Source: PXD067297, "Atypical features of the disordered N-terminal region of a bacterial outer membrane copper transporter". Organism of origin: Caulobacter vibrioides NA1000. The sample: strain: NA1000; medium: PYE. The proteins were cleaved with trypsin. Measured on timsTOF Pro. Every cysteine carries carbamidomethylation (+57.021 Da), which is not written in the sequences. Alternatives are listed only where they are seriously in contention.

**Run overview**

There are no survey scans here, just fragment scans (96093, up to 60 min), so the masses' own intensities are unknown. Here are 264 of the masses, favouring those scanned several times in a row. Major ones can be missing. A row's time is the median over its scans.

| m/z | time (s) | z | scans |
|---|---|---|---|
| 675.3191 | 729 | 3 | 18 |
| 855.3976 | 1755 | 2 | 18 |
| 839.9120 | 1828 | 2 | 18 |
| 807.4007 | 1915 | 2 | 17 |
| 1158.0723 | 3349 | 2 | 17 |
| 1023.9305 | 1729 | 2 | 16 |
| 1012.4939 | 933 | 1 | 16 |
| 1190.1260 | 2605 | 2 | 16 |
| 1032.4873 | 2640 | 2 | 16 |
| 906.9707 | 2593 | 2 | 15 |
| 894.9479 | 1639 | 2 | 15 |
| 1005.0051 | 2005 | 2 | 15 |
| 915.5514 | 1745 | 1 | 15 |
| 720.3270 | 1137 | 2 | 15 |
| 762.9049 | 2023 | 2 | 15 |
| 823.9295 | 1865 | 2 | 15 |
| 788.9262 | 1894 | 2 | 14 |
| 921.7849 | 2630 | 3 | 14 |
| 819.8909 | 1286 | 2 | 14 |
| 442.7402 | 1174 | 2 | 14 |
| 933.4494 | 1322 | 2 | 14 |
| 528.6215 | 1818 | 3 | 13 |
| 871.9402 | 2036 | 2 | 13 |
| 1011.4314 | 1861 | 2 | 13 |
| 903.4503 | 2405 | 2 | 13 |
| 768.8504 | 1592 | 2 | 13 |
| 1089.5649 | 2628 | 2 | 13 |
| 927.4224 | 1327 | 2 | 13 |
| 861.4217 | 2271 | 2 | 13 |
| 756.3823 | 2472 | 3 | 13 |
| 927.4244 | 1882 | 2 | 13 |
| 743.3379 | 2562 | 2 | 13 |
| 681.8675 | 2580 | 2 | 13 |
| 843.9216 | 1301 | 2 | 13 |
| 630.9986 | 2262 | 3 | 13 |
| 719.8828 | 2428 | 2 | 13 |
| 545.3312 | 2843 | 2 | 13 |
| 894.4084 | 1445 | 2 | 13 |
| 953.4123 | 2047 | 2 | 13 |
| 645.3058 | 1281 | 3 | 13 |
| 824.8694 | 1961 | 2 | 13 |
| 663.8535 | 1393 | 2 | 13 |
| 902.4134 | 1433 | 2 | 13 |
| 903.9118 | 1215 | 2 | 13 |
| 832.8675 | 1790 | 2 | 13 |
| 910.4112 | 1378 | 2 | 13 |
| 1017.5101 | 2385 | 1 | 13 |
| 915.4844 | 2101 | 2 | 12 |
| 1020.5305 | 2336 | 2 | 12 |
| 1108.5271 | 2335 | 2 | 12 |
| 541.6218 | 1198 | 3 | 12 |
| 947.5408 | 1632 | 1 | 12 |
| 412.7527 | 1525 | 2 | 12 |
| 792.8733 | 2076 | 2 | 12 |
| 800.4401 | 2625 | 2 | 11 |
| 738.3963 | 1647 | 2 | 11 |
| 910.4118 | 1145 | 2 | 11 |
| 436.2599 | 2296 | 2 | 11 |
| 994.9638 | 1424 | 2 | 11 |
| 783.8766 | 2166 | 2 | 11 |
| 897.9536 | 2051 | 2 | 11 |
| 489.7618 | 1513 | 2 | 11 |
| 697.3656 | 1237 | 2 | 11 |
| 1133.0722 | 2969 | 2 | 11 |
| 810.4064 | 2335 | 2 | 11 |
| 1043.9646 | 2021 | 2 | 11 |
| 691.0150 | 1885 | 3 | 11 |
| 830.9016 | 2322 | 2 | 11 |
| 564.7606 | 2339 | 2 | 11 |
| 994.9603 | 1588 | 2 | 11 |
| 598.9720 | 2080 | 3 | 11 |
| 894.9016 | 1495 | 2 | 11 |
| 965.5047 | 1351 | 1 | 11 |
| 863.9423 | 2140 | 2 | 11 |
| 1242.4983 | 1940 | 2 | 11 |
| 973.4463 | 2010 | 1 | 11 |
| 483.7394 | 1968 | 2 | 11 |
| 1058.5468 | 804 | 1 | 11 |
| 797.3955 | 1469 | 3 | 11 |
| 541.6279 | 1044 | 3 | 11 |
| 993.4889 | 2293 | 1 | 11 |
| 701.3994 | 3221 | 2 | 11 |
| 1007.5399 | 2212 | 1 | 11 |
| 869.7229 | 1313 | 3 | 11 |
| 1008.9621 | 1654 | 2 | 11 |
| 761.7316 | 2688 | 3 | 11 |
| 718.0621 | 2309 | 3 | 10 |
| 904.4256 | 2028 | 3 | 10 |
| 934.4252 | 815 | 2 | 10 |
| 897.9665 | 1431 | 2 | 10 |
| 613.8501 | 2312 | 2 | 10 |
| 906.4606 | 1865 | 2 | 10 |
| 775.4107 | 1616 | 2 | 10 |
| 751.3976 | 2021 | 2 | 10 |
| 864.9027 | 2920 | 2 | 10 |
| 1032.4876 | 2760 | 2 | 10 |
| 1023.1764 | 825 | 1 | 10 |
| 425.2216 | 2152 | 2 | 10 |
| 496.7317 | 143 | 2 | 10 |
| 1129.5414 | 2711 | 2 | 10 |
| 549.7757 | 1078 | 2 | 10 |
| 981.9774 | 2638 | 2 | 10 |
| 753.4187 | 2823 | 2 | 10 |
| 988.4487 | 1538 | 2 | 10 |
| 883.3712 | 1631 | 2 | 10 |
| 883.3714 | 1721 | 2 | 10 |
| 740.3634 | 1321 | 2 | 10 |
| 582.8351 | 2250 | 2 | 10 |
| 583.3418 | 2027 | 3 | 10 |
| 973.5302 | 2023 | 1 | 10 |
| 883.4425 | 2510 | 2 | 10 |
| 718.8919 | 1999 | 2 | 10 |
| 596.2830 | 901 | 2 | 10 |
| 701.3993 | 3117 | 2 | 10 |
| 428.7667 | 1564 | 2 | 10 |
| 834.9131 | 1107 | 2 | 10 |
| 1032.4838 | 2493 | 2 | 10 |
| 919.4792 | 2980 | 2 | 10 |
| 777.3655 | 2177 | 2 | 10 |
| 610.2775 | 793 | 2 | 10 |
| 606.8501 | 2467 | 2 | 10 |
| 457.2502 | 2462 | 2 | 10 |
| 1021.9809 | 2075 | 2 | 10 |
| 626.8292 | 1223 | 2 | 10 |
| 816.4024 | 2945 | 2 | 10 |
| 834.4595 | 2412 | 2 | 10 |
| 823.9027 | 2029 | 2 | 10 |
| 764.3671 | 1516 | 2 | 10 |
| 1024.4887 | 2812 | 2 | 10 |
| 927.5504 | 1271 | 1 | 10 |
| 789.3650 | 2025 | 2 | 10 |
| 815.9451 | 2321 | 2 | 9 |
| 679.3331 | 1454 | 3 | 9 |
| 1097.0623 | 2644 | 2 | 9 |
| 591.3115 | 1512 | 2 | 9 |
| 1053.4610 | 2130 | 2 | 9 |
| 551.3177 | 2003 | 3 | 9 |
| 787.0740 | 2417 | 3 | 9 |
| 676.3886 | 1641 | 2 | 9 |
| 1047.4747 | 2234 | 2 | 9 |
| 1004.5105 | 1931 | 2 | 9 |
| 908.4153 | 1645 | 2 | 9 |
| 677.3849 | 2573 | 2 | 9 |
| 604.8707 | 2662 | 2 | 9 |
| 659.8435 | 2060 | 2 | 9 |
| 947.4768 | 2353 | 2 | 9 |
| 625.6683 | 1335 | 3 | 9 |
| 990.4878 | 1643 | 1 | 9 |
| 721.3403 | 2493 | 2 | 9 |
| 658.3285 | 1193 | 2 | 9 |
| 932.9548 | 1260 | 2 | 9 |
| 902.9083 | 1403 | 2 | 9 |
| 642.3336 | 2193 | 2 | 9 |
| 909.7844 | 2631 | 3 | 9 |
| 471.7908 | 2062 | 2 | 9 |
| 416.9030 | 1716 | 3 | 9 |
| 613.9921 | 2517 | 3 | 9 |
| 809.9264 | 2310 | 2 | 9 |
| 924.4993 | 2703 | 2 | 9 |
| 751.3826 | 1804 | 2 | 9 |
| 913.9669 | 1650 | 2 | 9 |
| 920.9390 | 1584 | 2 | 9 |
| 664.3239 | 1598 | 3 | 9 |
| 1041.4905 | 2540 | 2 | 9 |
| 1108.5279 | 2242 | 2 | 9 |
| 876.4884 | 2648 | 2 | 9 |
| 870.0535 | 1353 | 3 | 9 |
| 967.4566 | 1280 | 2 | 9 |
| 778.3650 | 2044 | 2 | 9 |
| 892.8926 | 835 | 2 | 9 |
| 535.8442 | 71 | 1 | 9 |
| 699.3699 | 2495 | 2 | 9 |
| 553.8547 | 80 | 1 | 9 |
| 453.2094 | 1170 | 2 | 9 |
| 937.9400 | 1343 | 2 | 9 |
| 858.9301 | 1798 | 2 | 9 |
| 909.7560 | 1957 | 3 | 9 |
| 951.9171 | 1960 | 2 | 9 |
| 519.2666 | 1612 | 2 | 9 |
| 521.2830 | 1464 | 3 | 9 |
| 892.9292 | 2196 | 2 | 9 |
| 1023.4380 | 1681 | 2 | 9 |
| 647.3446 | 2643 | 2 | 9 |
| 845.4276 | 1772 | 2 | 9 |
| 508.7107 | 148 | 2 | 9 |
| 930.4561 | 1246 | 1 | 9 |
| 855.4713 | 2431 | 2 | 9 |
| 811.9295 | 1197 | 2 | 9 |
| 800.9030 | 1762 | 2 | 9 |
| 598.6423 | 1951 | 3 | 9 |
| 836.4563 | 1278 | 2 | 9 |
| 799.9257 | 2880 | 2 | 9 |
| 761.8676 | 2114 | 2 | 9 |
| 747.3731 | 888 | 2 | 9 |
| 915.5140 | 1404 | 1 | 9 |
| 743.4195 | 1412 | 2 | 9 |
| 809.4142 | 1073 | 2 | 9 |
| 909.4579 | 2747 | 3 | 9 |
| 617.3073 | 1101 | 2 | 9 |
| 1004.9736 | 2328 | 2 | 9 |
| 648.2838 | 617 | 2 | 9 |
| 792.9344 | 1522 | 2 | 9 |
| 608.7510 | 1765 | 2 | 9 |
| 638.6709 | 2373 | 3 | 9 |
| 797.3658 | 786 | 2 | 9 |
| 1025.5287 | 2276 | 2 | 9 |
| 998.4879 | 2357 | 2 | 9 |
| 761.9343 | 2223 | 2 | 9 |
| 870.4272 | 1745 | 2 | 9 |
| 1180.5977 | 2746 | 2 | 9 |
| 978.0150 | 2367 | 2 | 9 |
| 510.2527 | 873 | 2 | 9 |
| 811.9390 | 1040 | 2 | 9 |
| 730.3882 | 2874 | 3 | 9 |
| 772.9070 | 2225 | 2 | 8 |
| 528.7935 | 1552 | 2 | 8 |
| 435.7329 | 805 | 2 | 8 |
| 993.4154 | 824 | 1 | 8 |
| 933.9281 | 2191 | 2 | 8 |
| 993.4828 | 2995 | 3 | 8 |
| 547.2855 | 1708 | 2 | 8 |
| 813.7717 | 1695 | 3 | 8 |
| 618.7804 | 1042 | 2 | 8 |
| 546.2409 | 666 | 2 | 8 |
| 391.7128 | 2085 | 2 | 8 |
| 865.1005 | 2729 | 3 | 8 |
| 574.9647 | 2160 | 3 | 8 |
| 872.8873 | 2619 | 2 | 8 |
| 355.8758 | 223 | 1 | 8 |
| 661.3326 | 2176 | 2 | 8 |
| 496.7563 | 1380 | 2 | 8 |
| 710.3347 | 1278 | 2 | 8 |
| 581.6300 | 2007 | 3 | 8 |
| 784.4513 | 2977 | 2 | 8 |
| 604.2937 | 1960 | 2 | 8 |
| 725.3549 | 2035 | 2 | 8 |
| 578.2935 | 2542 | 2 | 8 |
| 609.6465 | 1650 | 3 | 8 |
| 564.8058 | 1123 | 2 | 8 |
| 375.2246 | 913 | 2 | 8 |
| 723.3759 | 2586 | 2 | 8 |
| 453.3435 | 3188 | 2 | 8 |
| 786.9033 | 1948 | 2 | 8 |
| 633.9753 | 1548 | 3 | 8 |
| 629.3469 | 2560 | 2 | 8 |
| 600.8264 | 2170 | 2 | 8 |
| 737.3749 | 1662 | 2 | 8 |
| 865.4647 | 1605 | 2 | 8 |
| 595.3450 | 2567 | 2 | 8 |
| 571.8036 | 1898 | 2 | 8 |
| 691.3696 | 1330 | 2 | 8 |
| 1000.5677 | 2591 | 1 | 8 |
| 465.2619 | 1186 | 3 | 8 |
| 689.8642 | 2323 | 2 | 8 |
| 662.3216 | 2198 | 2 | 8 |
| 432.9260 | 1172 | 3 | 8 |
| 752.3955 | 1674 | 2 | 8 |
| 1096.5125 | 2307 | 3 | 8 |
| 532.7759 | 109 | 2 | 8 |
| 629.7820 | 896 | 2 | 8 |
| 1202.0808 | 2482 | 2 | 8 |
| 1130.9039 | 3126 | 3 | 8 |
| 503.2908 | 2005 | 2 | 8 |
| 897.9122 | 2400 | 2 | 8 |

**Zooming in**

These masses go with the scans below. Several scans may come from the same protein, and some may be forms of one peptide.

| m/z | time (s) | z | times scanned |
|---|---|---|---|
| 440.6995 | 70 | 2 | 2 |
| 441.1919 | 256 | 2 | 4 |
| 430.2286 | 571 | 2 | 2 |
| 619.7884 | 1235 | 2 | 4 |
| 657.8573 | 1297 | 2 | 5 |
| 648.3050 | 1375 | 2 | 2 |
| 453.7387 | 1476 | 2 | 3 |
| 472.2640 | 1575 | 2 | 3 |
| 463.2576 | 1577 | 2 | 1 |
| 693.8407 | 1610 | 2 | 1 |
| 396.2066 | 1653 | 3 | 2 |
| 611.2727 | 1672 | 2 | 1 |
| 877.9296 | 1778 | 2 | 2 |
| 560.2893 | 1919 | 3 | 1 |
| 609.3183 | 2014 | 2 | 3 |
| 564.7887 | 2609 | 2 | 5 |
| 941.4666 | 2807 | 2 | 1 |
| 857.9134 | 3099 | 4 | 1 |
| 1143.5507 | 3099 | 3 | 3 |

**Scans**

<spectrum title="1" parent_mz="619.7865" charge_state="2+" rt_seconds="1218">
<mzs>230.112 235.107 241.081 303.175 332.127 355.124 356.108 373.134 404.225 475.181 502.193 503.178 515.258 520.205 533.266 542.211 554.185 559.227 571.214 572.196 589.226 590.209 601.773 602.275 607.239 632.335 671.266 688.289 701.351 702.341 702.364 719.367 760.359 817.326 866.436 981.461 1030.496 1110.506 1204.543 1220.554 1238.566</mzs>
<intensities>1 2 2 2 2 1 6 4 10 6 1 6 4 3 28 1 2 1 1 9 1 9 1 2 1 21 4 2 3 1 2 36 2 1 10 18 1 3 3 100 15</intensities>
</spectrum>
First choice: QEDFSVETQR, probability 99%
Source protein: Lipoprotein (CCNA_02597, A0A0H3C9H7)
Ion assignments: 303.175 -> y2 +QR | 404.225 -> y3 +T | 533.266 -> y4 +E | 632.335 -> y5 +V | 719.367 -> y6 +S | 866.436 -> y7 +F | 981.461 -> y8 +D | 1110.506 -> y9 +E | 373.134 -> b3 +QED | 520.205 -> b4 +F | 607.239 -> b5 +S | 515.258 -> y4-H2O | 701.351 -> y6-H2O | 702.341 -> y6-NH3 | 241.081 -> b2-NH3 | 355.124 -> b3-H2O | 356.108 -> b3-NH3 | 502.193 -> b4-H2O | 503.178 -> b4-NH3 | 589.226 -> b5-H2O | 590.209 -> b5-NH3 | 688.289 -> b6-H2O | 817.326 -> b7-H2O | 230.112 -> a2 | 1238.566 -> precursor | 235.107 -> internal FS

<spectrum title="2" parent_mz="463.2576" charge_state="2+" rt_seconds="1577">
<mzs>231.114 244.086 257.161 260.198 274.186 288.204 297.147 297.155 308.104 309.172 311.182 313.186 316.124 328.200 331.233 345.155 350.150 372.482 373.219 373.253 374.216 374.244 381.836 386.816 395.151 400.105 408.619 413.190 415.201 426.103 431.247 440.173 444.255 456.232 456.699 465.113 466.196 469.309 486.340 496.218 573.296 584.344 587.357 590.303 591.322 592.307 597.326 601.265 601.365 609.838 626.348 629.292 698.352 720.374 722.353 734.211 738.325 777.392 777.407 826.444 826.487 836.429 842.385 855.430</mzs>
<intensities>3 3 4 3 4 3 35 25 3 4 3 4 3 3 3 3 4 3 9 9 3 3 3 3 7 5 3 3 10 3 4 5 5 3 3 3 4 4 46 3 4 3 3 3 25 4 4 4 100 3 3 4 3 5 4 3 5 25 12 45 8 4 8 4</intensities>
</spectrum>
First choice: VD[Dehydrated]GADLVVR, probability 85%
Source protein: Lipoprotein (CCNA_02597, A0A0H3C9H7)
Ion assignments: 274.186 -> y2 +VR | 373.253 -> y3 +V | 486.340 -> y4 +L | 601.365 -> y5 +D | 826.444 -> y8 +D[Dehydrated]GA | 440.173 -> b5 | 257.161 -> y2-NH3 | 469.309 -> y4-NH3 | 584.344 -> y5-NH3

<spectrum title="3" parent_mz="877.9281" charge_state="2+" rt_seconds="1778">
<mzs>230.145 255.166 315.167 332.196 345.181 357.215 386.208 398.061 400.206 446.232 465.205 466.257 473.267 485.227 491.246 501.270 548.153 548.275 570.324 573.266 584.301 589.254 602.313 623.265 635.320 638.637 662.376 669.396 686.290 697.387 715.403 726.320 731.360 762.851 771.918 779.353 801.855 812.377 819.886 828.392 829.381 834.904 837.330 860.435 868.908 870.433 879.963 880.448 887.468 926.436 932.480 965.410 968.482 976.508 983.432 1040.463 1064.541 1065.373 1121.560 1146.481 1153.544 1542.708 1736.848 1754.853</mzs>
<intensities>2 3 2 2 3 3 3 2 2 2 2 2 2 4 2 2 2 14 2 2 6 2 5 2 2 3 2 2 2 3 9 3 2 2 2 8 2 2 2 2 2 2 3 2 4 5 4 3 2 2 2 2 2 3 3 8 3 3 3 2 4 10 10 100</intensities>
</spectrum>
First choice: VLGSSGTLGGFSGSGGGETK, probability 99%
Source protein: methylated-DNA--[protein]-cysteine S-methyltransferase (CCNA_00696, A0A0H3C4E5)
Ion assignments: 491.246 -> y5 | 548.275 -> y6 +G | 779.353 -> y9 +SGS | 926.436 -> y10 +F | 983.432 -> y11 +G | 1040.463 -> y12 +G | 1153.544 -> y13 +L | 1542.708 -> y18 | 828.392 -> y19++ +L | 357.215 -> b4 | 501.270 -> b6 +SG | 602.313 -> b7 +T | 715.403 -> b8 +L | 976.508 -> b11 +GGF | 762.851 -> y18-H2O++ | 819.886 -> y19-NH3++ | 584.301 -> b7-H2O | 697.387 -> b8-H2O | 1754.853 -> precursor

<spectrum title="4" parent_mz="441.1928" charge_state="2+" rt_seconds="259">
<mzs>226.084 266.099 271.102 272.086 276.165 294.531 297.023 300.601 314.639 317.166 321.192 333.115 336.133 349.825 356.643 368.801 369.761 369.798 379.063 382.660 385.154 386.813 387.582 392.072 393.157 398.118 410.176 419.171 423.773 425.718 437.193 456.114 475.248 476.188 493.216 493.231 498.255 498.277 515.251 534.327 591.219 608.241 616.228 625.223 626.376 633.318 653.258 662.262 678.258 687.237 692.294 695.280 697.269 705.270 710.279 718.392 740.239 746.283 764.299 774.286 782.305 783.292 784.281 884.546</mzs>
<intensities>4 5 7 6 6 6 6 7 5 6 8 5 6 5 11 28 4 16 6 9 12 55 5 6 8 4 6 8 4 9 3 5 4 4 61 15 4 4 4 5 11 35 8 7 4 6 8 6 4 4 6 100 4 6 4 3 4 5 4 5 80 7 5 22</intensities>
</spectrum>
First choice: VSSN[Deamidated]GCTR, probability 99%
Source protein: Lipoprotein (CCNA_02597, A0A0H3C9H7)
Ion assignments: 276.165 -> y2 +TR | 493.216 -> y4 +GC | 608.241 -> y5 +N[Deamidated] | 695.280 -> y6 +S | 782.305 -> y7 +S | 419.171 -> y3-NH3 | 476.188 -> y4-NH3 | 591.219 -> y5-NH3 | 764.299 -> y7-H2O

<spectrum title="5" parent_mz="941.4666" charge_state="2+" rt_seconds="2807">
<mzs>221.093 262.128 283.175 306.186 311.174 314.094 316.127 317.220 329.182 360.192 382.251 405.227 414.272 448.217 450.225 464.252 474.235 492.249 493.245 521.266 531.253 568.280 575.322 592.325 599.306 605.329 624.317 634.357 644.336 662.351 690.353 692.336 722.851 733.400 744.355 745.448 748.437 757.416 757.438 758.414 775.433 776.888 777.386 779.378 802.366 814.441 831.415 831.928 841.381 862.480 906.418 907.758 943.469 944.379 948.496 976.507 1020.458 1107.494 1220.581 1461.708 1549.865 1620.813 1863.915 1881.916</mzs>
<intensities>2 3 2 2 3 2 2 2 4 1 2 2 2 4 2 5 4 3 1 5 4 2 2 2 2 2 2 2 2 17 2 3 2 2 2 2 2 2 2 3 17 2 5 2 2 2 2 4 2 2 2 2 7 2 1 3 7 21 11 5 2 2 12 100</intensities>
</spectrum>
First choice: YGLSAGLISNESELWDK, probability 99%
Source protein: N-succinylglutamate 5-semialdehyde dehydrogenase 2 (astD2, Q9A7W2)
Ion assignments: 448.217 -> y3 +WDK | 690.353 -> y5 +EL | 777.386 -> y6 +S | 906.418 -> y7 +E | 1020.458 -> y8 +N | 1107.494 -> y9 +S | 1220.581 -> y10 +I | 1461.708 -> y13 +AGL | 831.415 -> y15++ +LS | 221.093 -> b2 +YG | 492.249 -> b5 +LSA | 662.351 -> b7 +GL | 775.433 -> b8 +I | 862.480 -> b9 +S | 976.507 -> b10 +N | 1620.813 -> b15 | 722.851 -> y13-NH3++ | 474.235 -> b5-H2O | 531.253 -> b6-H2O | 644.336 -> b7-H2O | 757.416 -> b8-H2O | 306.186 -> a3 | 464.252 -> a5 | 634.357 -> a7 | 1881.916 -> precursor | 329.182 -> internal GLSA

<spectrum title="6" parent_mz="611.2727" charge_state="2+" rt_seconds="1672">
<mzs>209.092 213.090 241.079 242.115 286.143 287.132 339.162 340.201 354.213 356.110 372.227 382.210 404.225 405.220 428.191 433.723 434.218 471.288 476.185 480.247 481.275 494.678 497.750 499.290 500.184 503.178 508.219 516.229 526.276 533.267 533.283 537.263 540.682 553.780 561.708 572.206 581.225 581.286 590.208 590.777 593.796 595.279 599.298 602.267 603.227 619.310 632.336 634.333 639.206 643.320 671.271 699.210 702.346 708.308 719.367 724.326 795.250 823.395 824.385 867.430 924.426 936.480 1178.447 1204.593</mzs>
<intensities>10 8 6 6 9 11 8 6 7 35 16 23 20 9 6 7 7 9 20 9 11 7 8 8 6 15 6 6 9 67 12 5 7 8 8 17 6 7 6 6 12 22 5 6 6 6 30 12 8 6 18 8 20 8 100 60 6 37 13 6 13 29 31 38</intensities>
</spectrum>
Compared with scan 1, the neutral mass is about 17.03 Da lighter. Recurring here: that scan's y3, y4, y5 and y6. Shifted by that mass: that scan's b3 to 356.110, b4 to 503.178, b5 to 590.208.
First choice: [Gln->pyro-Glu]-QEDFSVETQR, probability 99%
Source protein: Lipoprotein (CCNA_02597, A0A0H3C9H7)
Ion assignments: 404.225 -> y3 +TQR | 533.267 -> y4 +E | 632.336 -> y5 +V | 719.367 -> y6 +S | 433.723 -> y7++ +F | 241.079 -> b2 +[Gln->pyro-Glu]-QE | 356.110 -> b3 +D | 503.178 -> b4 +F | 590.208 -> b5 +S | 702.346 -> y6-NH3 | 671.271 -> b6-H2O | 602.267 -> precursor-H2O++
Probably co-isolated: GAGTLVEDYAAR (2+, m/z 611.81): 287.132 -> b4 | 499.290 -> b6 | 595.279 -> y5 | 724.326 -> y6 | 823.395 -> y7 | 936.480 -> y8

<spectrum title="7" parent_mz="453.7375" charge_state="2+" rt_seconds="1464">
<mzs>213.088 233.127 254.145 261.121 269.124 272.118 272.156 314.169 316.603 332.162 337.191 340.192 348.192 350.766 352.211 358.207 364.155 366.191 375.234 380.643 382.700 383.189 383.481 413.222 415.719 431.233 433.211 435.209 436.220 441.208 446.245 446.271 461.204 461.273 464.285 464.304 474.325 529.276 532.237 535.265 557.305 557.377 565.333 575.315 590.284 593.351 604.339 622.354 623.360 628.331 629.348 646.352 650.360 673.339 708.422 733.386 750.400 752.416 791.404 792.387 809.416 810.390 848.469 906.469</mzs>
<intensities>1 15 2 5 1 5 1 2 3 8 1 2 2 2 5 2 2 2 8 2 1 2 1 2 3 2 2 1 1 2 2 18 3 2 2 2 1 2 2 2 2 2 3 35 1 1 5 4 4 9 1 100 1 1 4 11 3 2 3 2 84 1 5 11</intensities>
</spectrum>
First choice: PYAEALSR, probability 99%
Source protein: N-succinylglutamate 5-semialdehyde dehydrogenase 2 (astD2, Q9A7W2)
Ion assignments: 375.234 -> y3 +LSR | 446.271 -> y4 +A | 575.315 -> y5 +E | 646.352 -> y6 +A | 809.416 -> y7 +Y | 261.121 -> b2 +PY | 332.162 -> b3 +A | 461.204 -> b4 +E | 532.237 -> b5 +A | 358.207 -> y3-NH3 | 557.305 -> y5-H2O | 628.331 -> y6-H2O | 791.404 -> y7-H2O | 792.387 -> y7-NH3 | 233.127 -> a2 | 433.211 -> a4 | 906.469 -> precursor | 314.169 -> internal EAL

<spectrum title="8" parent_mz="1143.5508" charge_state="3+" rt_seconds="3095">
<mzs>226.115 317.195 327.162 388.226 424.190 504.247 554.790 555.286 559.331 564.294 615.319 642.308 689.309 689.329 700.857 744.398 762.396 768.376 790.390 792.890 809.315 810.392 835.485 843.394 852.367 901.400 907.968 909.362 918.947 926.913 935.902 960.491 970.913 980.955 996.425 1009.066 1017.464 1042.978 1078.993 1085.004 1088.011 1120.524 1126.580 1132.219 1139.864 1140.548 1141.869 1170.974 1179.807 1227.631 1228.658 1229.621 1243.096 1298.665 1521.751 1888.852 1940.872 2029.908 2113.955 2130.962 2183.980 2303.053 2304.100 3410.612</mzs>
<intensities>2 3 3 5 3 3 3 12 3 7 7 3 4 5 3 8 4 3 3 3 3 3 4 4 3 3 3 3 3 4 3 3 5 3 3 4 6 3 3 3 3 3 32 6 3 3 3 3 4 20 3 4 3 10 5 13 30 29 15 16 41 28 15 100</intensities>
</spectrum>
First choice: AGQGAGLSSTDPATGEDVWSAATATPADVADAVAAAR, probability 90%
Source protein: N-succinylglutamate 5-semialdehyde dehydrogenase 2 (astD2, Q9A7W2)
Ion assignments: 317.195 -> y3 +AAR | 388.226 -> y4 +A | 744.398 -> y8 | 1126.580 -> y12 | 1227.631 -> y13 +T | 1298.665 -> y14 +A | 907.968 -> y19++ | 555.286 -> b7 | 642.308 -> b8 +S | 2029.908 -> b22 | 2130.962 -> b23 +T | 2303.053 -> b25 +AT | 554.790 -> y12-H2O++ | 762.396 -> y17-H2O++ | 424.190 -> b6-H2O | 1940.872 -> b21-H2O | 2113.955 -> b23-NH3 | 2183.980 -> b24-H2O

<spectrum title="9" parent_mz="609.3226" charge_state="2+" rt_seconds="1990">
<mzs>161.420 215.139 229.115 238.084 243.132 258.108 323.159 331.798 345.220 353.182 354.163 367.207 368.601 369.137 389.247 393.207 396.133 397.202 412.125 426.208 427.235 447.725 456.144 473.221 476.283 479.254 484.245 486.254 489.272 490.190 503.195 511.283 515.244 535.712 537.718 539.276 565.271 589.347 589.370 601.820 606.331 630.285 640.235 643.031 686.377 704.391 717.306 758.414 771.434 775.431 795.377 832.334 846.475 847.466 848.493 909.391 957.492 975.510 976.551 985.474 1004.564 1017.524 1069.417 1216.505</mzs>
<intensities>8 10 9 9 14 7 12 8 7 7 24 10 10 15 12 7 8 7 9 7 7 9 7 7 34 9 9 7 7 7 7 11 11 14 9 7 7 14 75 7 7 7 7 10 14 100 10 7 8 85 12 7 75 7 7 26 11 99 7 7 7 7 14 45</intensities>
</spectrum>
First choice: EIEAADLSTLR, probability 99%
Source protein: Molybdopterin converting factor, small subunit (moaD, A0A0H3C533)
Ion assignments: 389.247 -> y3 +TLR | 476.283 -> y4 +S | 589.370 -> y5 +L | 704.391 -> y6 +D | 775.431 -> y7 +A | 846.475 -> y8 +A | 975.510 -> y9 +E | 243.132 -> b2 +EI | 686.377 -> y6-H2O | 758.414 -> y7-NH3 | 957.492 -> y9-H2O | 479.254 -> y9-H2O++ | 354.163 -> b3-H2O | 215.139 -> a2 | 258.108 -> internal AAD

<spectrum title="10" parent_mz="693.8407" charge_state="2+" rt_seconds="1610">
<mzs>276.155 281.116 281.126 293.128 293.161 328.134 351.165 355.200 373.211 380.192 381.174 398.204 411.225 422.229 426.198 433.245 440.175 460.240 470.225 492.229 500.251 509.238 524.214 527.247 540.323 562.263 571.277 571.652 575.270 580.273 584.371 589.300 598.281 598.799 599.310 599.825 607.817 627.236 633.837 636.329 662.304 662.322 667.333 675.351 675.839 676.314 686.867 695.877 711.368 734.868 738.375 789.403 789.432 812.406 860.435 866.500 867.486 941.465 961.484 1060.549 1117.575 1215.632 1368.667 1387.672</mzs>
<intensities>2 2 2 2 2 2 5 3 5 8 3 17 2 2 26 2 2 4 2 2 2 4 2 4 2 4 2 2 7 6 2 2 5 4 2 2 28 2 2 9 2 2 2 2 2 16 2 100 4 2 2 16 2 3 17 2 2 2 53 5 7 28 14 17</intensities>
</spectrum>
First choice: DGPGVTALTDSPEK, probability 99%
Source protein: 2-dehydro-3-deoxygalactonokinase (CCNA_00826, A0A0H3C6M3)
Ion assignments: 276.155 -> y2 +EK | 373.211 -> y3 +P | 460.240 -> y4 +S | 575.270 -> y5 +D | 676.314 -> y6 +T | 789.403 -> y7 +L | 860.435 -> y8 +A | 961.484 -> y9 +T | 1060.549 -> y10 +V | 1117.575 -> y11 +G | 607.817 -> y12++ +P | 636.329 -> y13++ +G | 426.198 -> b5 | 527.247 -> b6 +T | 598.281 -> b7 +A | 711.368 -> b8 +L | 812.406 -> b9 +T | 355.200 -> y3-H2O | 599.310 -> y12-NH3++ | 509.238 -> b6-H2O | 580.273 -> b7-H2O | 398.204 -> a5

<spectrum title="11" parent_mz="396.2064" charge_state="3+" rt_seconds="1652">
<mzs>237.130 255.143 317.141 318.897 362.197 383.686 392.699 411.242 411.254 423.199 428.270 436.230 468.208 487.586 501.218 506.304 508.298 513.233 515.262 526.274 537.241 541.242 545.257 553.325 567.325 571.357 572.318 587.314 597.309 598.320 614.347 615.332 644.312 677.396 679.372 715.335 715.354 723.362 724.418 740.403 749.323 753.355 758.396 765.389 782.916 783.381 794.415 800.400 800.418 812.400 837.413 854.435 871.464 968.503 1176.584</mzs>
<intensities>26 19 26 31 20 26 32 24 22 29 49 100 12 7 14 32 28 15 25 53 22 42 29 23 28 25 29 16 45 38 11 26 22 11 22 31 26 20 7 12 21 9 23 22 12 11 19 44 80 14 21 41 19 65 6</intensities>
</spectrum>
First choice: AFPAWADRPR, probability 99%
Source protein: N-succinylglutamate 5-semialdehyde dehydrogenase 2 (astD2, Q9A7W2)
Ion assignments: 428.270 -> y3 +RPR | 614.347 -> y5 +AD | 800.418 -> y6 +W | 871.464 -> y7 +A | 436.230 -> y7++ | 968.503 -> y8 +P | 644.312 -> b6 | 255.143 -> y2-NH3 | 411.242 -> y3-NH3 | 526.274 -> y4-NH3 | 597.309 -> y5-NH3 | 783.381 -> y6-NH3 | 854.435 -> y7-NH3 | 541.242 -> internal PAWAD

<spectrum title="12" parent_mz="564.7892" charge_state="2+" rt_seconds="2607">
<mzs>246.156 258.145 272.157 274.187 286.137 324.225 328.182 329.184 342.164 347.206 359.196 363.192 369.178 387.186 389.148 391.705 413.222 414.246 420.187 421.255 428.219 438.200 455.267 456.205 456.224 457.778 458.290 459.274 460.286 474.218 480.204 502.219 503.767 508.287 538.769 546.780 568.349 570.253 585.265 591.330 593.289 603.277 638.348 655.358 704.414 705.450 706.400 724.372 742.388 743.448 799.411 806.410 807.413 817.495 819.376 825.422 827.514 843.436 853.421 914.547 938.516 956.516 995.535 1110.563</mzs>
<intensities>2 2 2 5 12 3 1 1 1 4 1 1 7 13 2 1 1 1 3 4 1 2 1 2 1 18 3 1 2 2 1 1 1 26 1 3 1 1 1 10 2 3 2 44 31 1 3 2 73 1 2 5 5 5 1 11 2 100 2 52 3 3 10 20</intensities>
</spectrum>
First choice: DGLTSFSFVR, probability 99%
Source protein: Lipoprotein (CCNA_02597, A0A0H3C9H7)
Ion assignments: 274.187 -> y2 +VR | 421.255 -> y3 +F | 508.287 -> y4 +S | 655.358 -> y5 +F | 328.182 -> y5++ | 742.388 -> y6 +S | 843.436 -> y7 +T | 956.516 -> y8 +L | 286.137 -> b3 +DGL | 387.186 -> b4 +T | 474.218 -> b5 +S | 724.372 -> y6-H2O | 825.422 -> y7-H2O | 413.222 -> y7-H2O++ | 938.516 -> y8-H2O | 995.535 -> y9-H2O | 369.178 -> b4-H2O | 456.205 -> b5-H2O | 603.277 -> b6-H2O | 258.145 -> a3
Probably co-isolated: NVPIIMLTAR (2+, m/z 564.33): 246.156 -> y2 | 347.206 -> y3 | 460.286 -> y4 | 591.330 -> y5 | 704.414 -> y6 | 817.495 -> y7 | 914.547 -> y8

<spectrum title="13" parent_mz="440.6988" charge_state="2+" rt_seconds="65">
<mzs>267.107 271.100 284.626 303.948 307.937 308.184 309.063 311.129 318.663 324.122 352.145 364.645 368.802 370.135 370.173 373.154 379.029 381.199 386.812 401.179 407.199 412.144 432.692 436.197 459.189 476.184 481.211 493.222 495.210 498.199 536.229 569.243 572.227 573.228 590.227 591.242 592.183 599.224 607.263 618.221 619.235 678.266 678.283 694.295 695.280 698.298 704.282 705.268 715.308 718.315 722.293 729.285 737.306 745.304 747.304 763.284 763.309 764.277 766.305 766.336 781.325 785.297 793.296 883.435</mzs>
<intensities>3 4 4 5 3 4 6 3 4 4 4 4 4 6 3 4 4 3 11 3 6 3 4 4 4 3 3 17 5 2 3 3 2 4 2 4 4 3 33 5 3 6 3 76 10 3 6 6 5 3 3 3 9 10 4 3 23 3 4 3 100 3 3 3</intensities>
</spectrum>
Against scan 4, the neutral mass is about 0.99 Da lighter. Shared peaks include that scan's y4. Shifted by that mass: scan 4's y5 to 607.263, y6 to 694.295, y7 to 781.325.
First choice: VSSNGCTR, probability 99%
Source protein: Lipoprotein (CCNA_02597, A0A0H3C9H7)
Ion assignments: 436.197 -> y3 +CTR | 493.222 -> y4 +G | 607.263 -> y5 +N | 694.295 -> y6 +S | 781.325 -> y7 +S | 763.309 -> y7-H2O | 370.173 -> b4-H2O

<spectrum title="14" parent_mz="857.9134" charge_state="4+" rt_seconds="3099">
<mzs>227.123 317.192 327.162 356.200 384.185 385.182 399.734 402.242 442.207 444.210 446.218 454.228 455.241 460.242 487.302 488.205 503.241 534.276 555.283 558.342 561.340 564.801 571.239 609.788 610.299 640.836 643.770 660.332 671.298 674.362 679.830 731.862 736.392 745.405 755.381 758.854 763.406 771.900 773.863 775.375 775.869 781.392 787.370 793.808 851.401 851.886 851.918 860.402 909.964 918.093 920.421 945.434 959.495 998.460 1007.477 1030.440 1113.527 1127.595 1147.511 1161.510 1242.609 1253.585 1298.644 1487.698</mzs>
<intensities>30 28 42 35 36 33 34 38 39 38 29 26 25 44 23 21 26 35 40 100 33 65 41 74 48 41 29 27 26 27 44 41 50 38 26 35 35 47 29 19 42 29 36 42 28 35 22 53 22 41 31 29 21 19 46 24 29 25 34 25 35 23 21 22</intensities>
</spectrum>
The same neutral mass as scan 8, at another charge and at about the same time. Recurring here: scan 8's b7, y3 and y14.
First choice: AGQGAGLSSTDPATGEDVWSAATATPADVADAVAAAR, probability 90%
Source protein: N-succinylglutamate 5-semialdehyde dehydrogenase 2 (astD2, Q9A7W2)
Ion assignments: 317.192 -> y3 +AAR | 487.302 -> y5 +VA | 558.342 -> y6 +A | 1298.644 -> y14 | 1242.609 -> y26++ | 385.182 -> b5 | 442.207 -> b6 +G | 555.283 -> b7 +L | 945.434 -> b11 | 1113.527 -> b13 +PA | 640.836 -> y14-H2O++ | 1253.585 -> b15-H2O

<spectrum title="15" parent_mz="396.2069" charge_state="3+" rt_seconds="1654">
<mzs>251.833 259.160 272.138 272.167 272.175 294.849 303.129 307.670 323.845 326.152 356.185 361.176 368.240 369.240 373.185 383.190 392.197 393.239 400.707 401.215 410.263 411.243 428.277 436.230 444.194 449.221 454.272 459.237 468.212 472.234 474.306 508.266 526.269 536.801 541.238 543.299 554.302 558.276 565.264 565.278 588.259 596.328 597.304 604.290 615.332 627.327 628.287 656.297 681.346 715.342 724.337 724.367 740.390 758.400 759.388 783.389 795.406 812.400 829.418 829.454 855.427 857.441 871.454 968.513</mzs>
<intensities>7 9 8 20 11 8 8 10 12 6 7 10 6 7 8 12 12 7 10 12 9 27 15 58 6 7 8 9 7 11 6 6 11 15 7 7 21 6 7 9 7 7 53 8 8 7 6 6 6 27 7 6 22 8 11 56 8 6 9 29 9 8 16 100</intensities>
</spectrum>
Same precursor as scan 11 and at about the same time. The peaks in common include that scan's y3, y7, y7++ and y8.
First choice: AFPAWADRPR, probability 99%
Source protein: N-succinylglutamate 5-semialdehyde dehydrogenase 2 (astD2, Q9A7W2)
Ion assignments: 272.175 -> y2 +PR | 428.277 -> y3 +R | 543.299 -> y4 +D | 307.670 -> y5++ +A | 400.707 -> y6++ +W | 871.454 -> y7 +A | 436.230 -> y7++ | 968.513 -> y8 +P | 410.263 -> y3-H2O | 411.243 -> y3-NH3 | 526.269 -> y4-NH3 | 596.328 -> y5-H2O | 597.304 -> y5-NH3 | 783.389 -> y6-NH3 | 392.197 -> y6-NH3++ | 449.221 -> b8-H2O++ | 541.238 -> internal PAWAD

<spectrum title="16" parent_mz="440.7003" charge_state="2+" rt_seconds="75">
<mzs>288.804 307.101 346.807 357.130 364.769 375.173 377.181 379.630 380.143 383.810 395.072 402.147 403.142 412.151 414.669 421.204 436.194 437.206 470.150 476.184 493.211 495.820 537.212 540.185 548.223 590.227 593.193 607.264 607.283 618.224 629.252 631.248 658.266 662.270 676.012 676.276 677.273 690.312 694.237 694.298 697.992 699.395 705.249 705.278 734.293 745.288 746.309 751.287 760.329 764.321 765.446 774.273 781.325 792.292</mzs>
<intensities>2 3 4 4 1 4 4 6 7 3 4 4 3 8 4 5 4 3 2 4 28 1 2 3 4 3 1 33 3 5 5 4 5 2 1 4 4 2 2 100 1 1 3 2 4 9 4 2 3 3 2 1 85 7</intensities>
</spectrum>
Same precursor as scan 13 and at about the same time. Shared peaks include scan 13's y3, y4, y5, y6 and y7.
First choice: VSSNGCTR, probability 99%
Source protein: Lipoprotein (CCNA_02597, A0A0H3C9H7)
Ion assignments: 436.194 -> y3 +CTR | 493.211 -> y4 +G | 607.264 -> y5 +N | 694.298 -> y6 +S | 781.325 -> y7 +S | 476.184 -> y4-NH3 | 590.227 -> y5-NH3 | 676.276 -> y6-H2O | 677.273 -> y6-NH3

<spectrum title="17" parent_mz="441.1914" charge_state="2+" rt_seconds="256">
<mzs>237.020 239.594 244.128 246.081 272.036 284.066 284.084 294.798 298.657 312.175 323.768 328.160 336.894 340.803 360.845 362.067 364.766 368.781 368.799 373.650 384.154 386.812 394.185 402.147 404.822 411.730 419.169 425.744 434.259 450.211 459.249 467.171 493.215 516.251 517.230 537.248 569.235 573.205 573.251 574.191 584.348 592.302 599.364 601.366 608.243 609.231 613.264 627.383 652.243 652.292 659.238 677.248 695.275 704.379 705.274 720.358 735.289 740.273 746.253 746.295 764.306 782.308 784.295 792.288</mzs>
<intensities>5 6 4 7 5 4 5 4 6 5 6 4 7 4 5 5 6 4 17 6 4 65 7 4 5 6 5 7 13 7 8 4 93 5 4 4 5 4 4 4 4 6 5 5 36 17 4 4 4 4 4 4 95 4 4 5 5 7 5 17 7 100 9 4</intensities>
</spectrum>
Same precursor as scan 4 and at about the same time. Shared peaks include scan 4's y4, y5, y6 and y7.
First choice: VSSN[Deamidated]GCTR, probability 98%
Source protein: Lipoprotein (CCNA_02597, A0A0H3C9H7)
Ion assignments: 493.215 -> y4 | 608.243 -> y5 +N[Deamidated] | 695.275 -> y6 +S | 782.308 -> y7 +S | 419.169 -> y3-NH3 | 764.306 -> y7-H2O

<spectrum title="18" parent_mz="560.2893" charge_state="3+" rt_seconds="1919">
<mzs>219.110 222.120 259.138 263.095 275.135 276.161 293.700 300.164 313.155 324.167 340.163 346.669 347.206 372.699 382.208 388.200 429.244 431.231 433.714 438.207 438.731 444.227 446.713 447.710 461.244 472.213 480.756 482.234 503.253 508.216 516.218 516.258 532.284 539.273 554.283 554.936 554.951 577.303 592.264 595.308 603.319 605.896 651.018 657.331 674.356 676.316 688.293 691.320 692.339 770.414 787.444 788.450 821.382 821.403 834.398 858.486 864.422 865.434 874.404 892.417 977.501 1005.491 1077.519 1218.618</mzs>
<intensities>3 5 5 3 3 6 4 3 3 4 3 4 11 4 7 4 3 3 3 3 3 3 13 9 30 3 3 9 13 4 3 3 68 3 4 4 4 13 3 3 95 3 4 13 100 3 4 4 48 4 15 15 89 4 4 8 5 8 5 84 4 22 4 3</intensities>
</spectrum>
First choice: RVSSFDEALAAANATR, probability 99%
Source protein: N-succinylglutamate 5-semialdehyde dehydrogenase 2 (astD2, Q9A7W2)
Ion assignments: 347.206 -> y3 +ATR | 461.244 -> y4 +N | 532.284 -> y5 +A | 603.319 -> y6 +A | 674.356 -> y7 +A | 787.444 -> y8 +L | 858.486 -> y9 +A | 577.303 -> b5 | 692.339 -> b6 +D | 346.669 -> b6++ | 821.382 -> b7 +E | 892.417 -> b8 +A | 446.713 -> b8++ | 1005.491 -> b9 +L | 503.253 -> b9++ | 1218.618 -> b12 +AAA | 259.138 -> y2-NH3 | 444.227 -> y4-NH3 | 222.120 -> y4-H2O++ | 657.331 -> y7-NH3 | 770.414 -> y8-NH3 | 874.404 -> b8-H2O | 438.207 -> b8-NH3++ | 864.422 -> a8 | 977.501 -> a9 | 554.283 -> precursor-H2O+++

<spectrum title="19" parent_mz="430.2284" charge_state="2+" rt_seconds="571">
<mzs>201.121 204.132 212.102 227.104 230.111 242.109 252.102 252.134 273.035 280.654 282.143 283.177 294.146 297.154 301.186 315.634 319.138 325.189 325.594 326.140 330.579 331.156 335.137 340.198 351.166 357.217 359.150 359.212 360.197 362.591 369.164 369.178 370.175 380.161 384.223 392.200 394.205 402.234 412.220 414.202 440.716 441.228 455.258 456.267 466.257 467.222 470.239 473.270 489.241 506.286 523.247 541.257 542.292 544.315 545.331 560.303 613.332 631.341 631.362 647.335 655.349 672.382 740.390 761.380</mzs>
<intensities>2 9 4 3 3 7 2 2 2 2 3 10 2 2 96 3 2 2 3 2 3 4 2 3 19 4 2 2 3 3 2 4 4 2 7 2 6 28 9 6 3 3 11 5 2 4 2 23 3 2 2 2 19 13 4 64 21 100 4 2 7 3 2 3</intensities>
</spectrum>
First choice: EVASATPGK, probability 99%
Source protein: N-succinylglutamate 5-semialdehyde dehydrogenase 2 (astD2, Q9A7W2)
Ion assignments: 204.132 -> y2 +GK | 301.186 -> y3 +P | 402.234 -> y4 +T | 473.270 -> y5 +A | 560.303 -> y6 +S | 280.654 -> y6++ | 631.341 -> y7 +A | 283.177 -> y3-H2O | 384.223 -> y4-H2O | 455.258 -> y5-H2O | 542.292 -> y6-H2O | 613.332 -> y7-H2O | 282.143 -> b3-H2O | 369.178 -> b4-H2O | 541.257 -> b6-H2O | 201.121 -> a2 | 212.102 -> internal ASA-H2O | 230.111 -> internal ASA

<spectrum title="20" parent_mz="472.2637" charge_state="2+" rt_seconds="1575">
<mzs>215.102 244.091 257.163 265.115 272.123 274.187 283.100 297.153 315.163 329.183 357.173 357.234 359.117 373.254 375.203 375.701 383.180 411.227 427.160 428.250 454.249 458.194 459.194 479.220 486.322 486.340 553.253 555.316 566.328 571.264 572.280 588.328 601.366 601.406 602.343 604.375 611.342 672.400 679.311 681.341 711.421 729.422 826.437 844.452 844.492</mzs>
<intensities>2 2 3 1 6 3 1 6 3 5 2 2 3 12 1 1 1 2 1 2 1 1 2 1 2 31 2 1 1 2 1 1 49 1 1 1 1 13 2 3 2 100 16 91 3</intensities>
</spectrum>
Relative to scan 2, the neutral mass is about 18.01 Da heavier. Shared peaks include scan 2's y2, y3, y4 and y5. Shifted by that mass: scan 2's b5 to 458.194, y8 to 844.452.
First choice: VDGADLVVR, probability 99%
Source protein: Lipoprotein (CCNA_02597, A0A0H3C9H7)
Ion assignments: 274.187 -> y2 +VR | 373.254 -> y3 +V | 486.340 -> y4 +L | 601.366 -> y5 +D | 672.400 -> y6 +A | 729.422 -> y7 +G | 844.452 -> y8 +D | 215.102 -> b2 +VD | 272.123 -> b3 +G | 458.194 -> b5 +AD | 571.264 -> b6 +L | 257.163 -> y2-NH3 | 711.421 -> y7-H2O | 826.437 -> y8-H2O | 553.253 -> b6-H2O | 244.091 -> internal DGA | 357.173 -> internal GADL | 359.117 -> internal DGAD

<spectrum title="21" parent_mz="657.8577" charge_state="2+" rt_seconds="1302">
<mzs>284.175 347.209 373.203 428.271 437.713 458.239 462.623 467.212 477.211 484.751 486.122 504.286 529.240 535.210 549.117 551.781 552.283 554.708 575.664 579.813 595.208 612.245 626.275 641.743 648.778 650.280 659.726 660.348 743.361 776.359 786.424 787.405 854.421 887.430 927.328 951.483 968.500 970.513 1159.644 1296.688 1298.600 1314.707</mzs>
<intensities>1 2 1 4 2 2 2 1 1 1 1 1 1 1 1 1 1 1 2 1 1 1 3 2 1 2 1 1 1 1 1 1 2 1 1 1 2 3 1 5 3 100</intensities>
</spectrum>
First choice: KAFPAWADRPR, probability 60%
Source protein: N-succinylglutamate 5-semialdehyde dehydrogenase 2 (astD2, Q9A7W2), if the peptide is right
Ion assignments: 428.271 -> y3 +RPR | 968.500 -> y8 | 484.751 -> y8++ | 347.209 -> b3 +KAF | 887.430 -> b8 | 854.421 -> y7-NH3 | 951.483 -> y8-NH3 | 1314.707 -> precursor

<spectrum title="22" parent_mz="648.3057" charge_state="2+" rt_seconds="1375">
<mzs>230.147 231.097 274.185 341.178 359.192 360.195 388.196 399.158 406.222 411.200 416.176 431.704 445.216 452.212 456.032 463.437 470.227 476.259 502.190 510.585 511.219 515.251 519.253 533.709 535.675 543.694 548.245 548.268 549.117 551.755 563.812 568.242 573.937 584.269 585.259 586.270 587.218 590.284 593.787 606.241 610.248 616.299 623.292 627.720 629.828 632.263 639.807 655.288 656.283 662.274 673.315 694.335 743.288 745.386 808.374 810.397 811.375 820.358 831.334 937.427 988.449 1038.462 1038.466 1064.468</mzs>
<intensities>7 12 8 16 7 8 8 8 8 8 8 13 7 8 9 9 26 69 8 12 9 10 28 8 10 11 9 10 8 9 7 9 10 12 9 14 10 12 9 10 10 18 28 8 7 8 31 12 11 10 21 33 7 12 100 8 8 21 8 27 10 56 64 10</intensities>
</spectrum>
First choice: TGVTENAM[Oxidation]PFGR, probability 99%
Source protein: N-succinylglutamate 5-semialdehyde dehydrogenase 2 (astD2, Q9A7W2)
Ion assignments: 476.259 -> y4 | 623.292 -> y5 +M[Oxidation] | 694.335 -> y6 +A | 808.374 -> y7 +N | 937.427 -> y8 +E | 1038.466 -> y9 +T | 359.192 -> b4 | 673.315 -> b7 +ENA | 820.358 -> b8 +M[Oxidation] | 1064.468 -> b10 +PF | 511.219 -> y9-NH3++ | 341.178 -> b4-H2O | 470.227 -> b5-H2O | 584.269 -> b6-H2O | 585.259 -> b6-NH3 | 656.283 -> b7-NH3 | 230.147 -> a3 | 231.097 -> internal TE | 416.176 -> internal TENA

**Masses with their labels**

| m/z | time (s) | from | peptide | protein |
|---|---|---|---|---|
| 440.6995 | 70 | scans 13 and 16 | VSSNGCTR | Lipoprotein (A0A0H3C9H7) |
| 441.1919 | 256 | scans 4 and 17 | VSSN[Deamidated]GCTR | Lipoprotein (A0A0H3C9H7) |
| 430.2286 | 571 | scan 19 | EVASATPGK | astD2 |
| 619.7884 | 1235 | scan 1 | QEDFSVETQR | Lipoprotein (A0A0H3C9H7) |
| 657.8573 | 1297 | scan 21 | KAFPAWADRPR (uncertain) | astD2, if the peptide is right |
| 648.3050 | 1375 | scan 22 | TGVTENAM[Oxidation]PFGR | astD2 |
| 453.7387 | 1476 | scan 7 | PYAEALSR | astD2 |
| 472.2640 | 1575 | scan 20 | VDGADLVVR | Lipoprotein (A0A0H3C9H7) |
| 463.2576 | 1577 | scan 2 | VD[Dehydrated]GADLVVR | Lipoprotein (A0A0H3C9H7) |
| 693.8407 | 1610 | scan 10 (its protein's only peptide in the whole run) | DGPGVTALTDSPEK | 2-dehydro-3-deoxygalactonokinase (A0A0H3C6M3) (rests on one peptide) |
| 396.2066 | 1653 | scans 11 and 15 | AFPAWADRPR | astD2 |
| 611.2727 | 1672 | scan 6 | [Gln->pyro-Glu]-QEDFSVETQR | Lipoprotein (A0A0H3C9H7) |
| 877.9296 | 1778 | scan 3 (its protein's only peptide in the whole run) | VLGSSGTLGGFSGSGGGETK | methylated-DNA--[protein]-cysteine S-methyltransferase (A0A0H3C4E5) (rests on one peptide) |
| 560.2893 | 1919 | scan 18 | RVSSFDEALAAANATR | astD2 |
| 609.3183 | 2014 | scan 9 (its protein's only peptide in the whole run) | EIEAADLSTLR | moaD (rests on one peptide) |
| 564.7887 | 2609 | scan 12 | DGLTSFSFVR | Lipoprotein (A0A0H3C9H7) |
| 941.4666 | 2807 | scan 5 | YGLSAGLISNESELWDK | astD2 |
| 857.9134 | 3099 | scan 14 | AGQGAGLSSTDPATGEDVWSAATATPADVADAVAAAR | astD2 |
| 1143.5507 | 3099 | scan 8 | AGQGAGLSSTDPATGEDVWSAATATPADVADAVAAAR | astD2 |

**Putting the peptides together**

- Scans 1, 2, 4, 6, 12, 13, 16, 17 and 20: 4 peptides of Lipoprotein (CCNA_02597, A0A0H3C9H7). These scans cover residues 49-75 and 77-86 of its 126 residues.
- Scans 5, 7, 8, 11, 14, 15, 18, 19 and 22: 7 peptides of N-succinylglutamate 5-semialdehyde dehydrogenase 2 (astD2, Q9A7W2). These scans cover residues 13-49, 51-60, 80-87, 118-129, 334-342 and 384-416 of its 485 residues. Scan 21 may belong here too.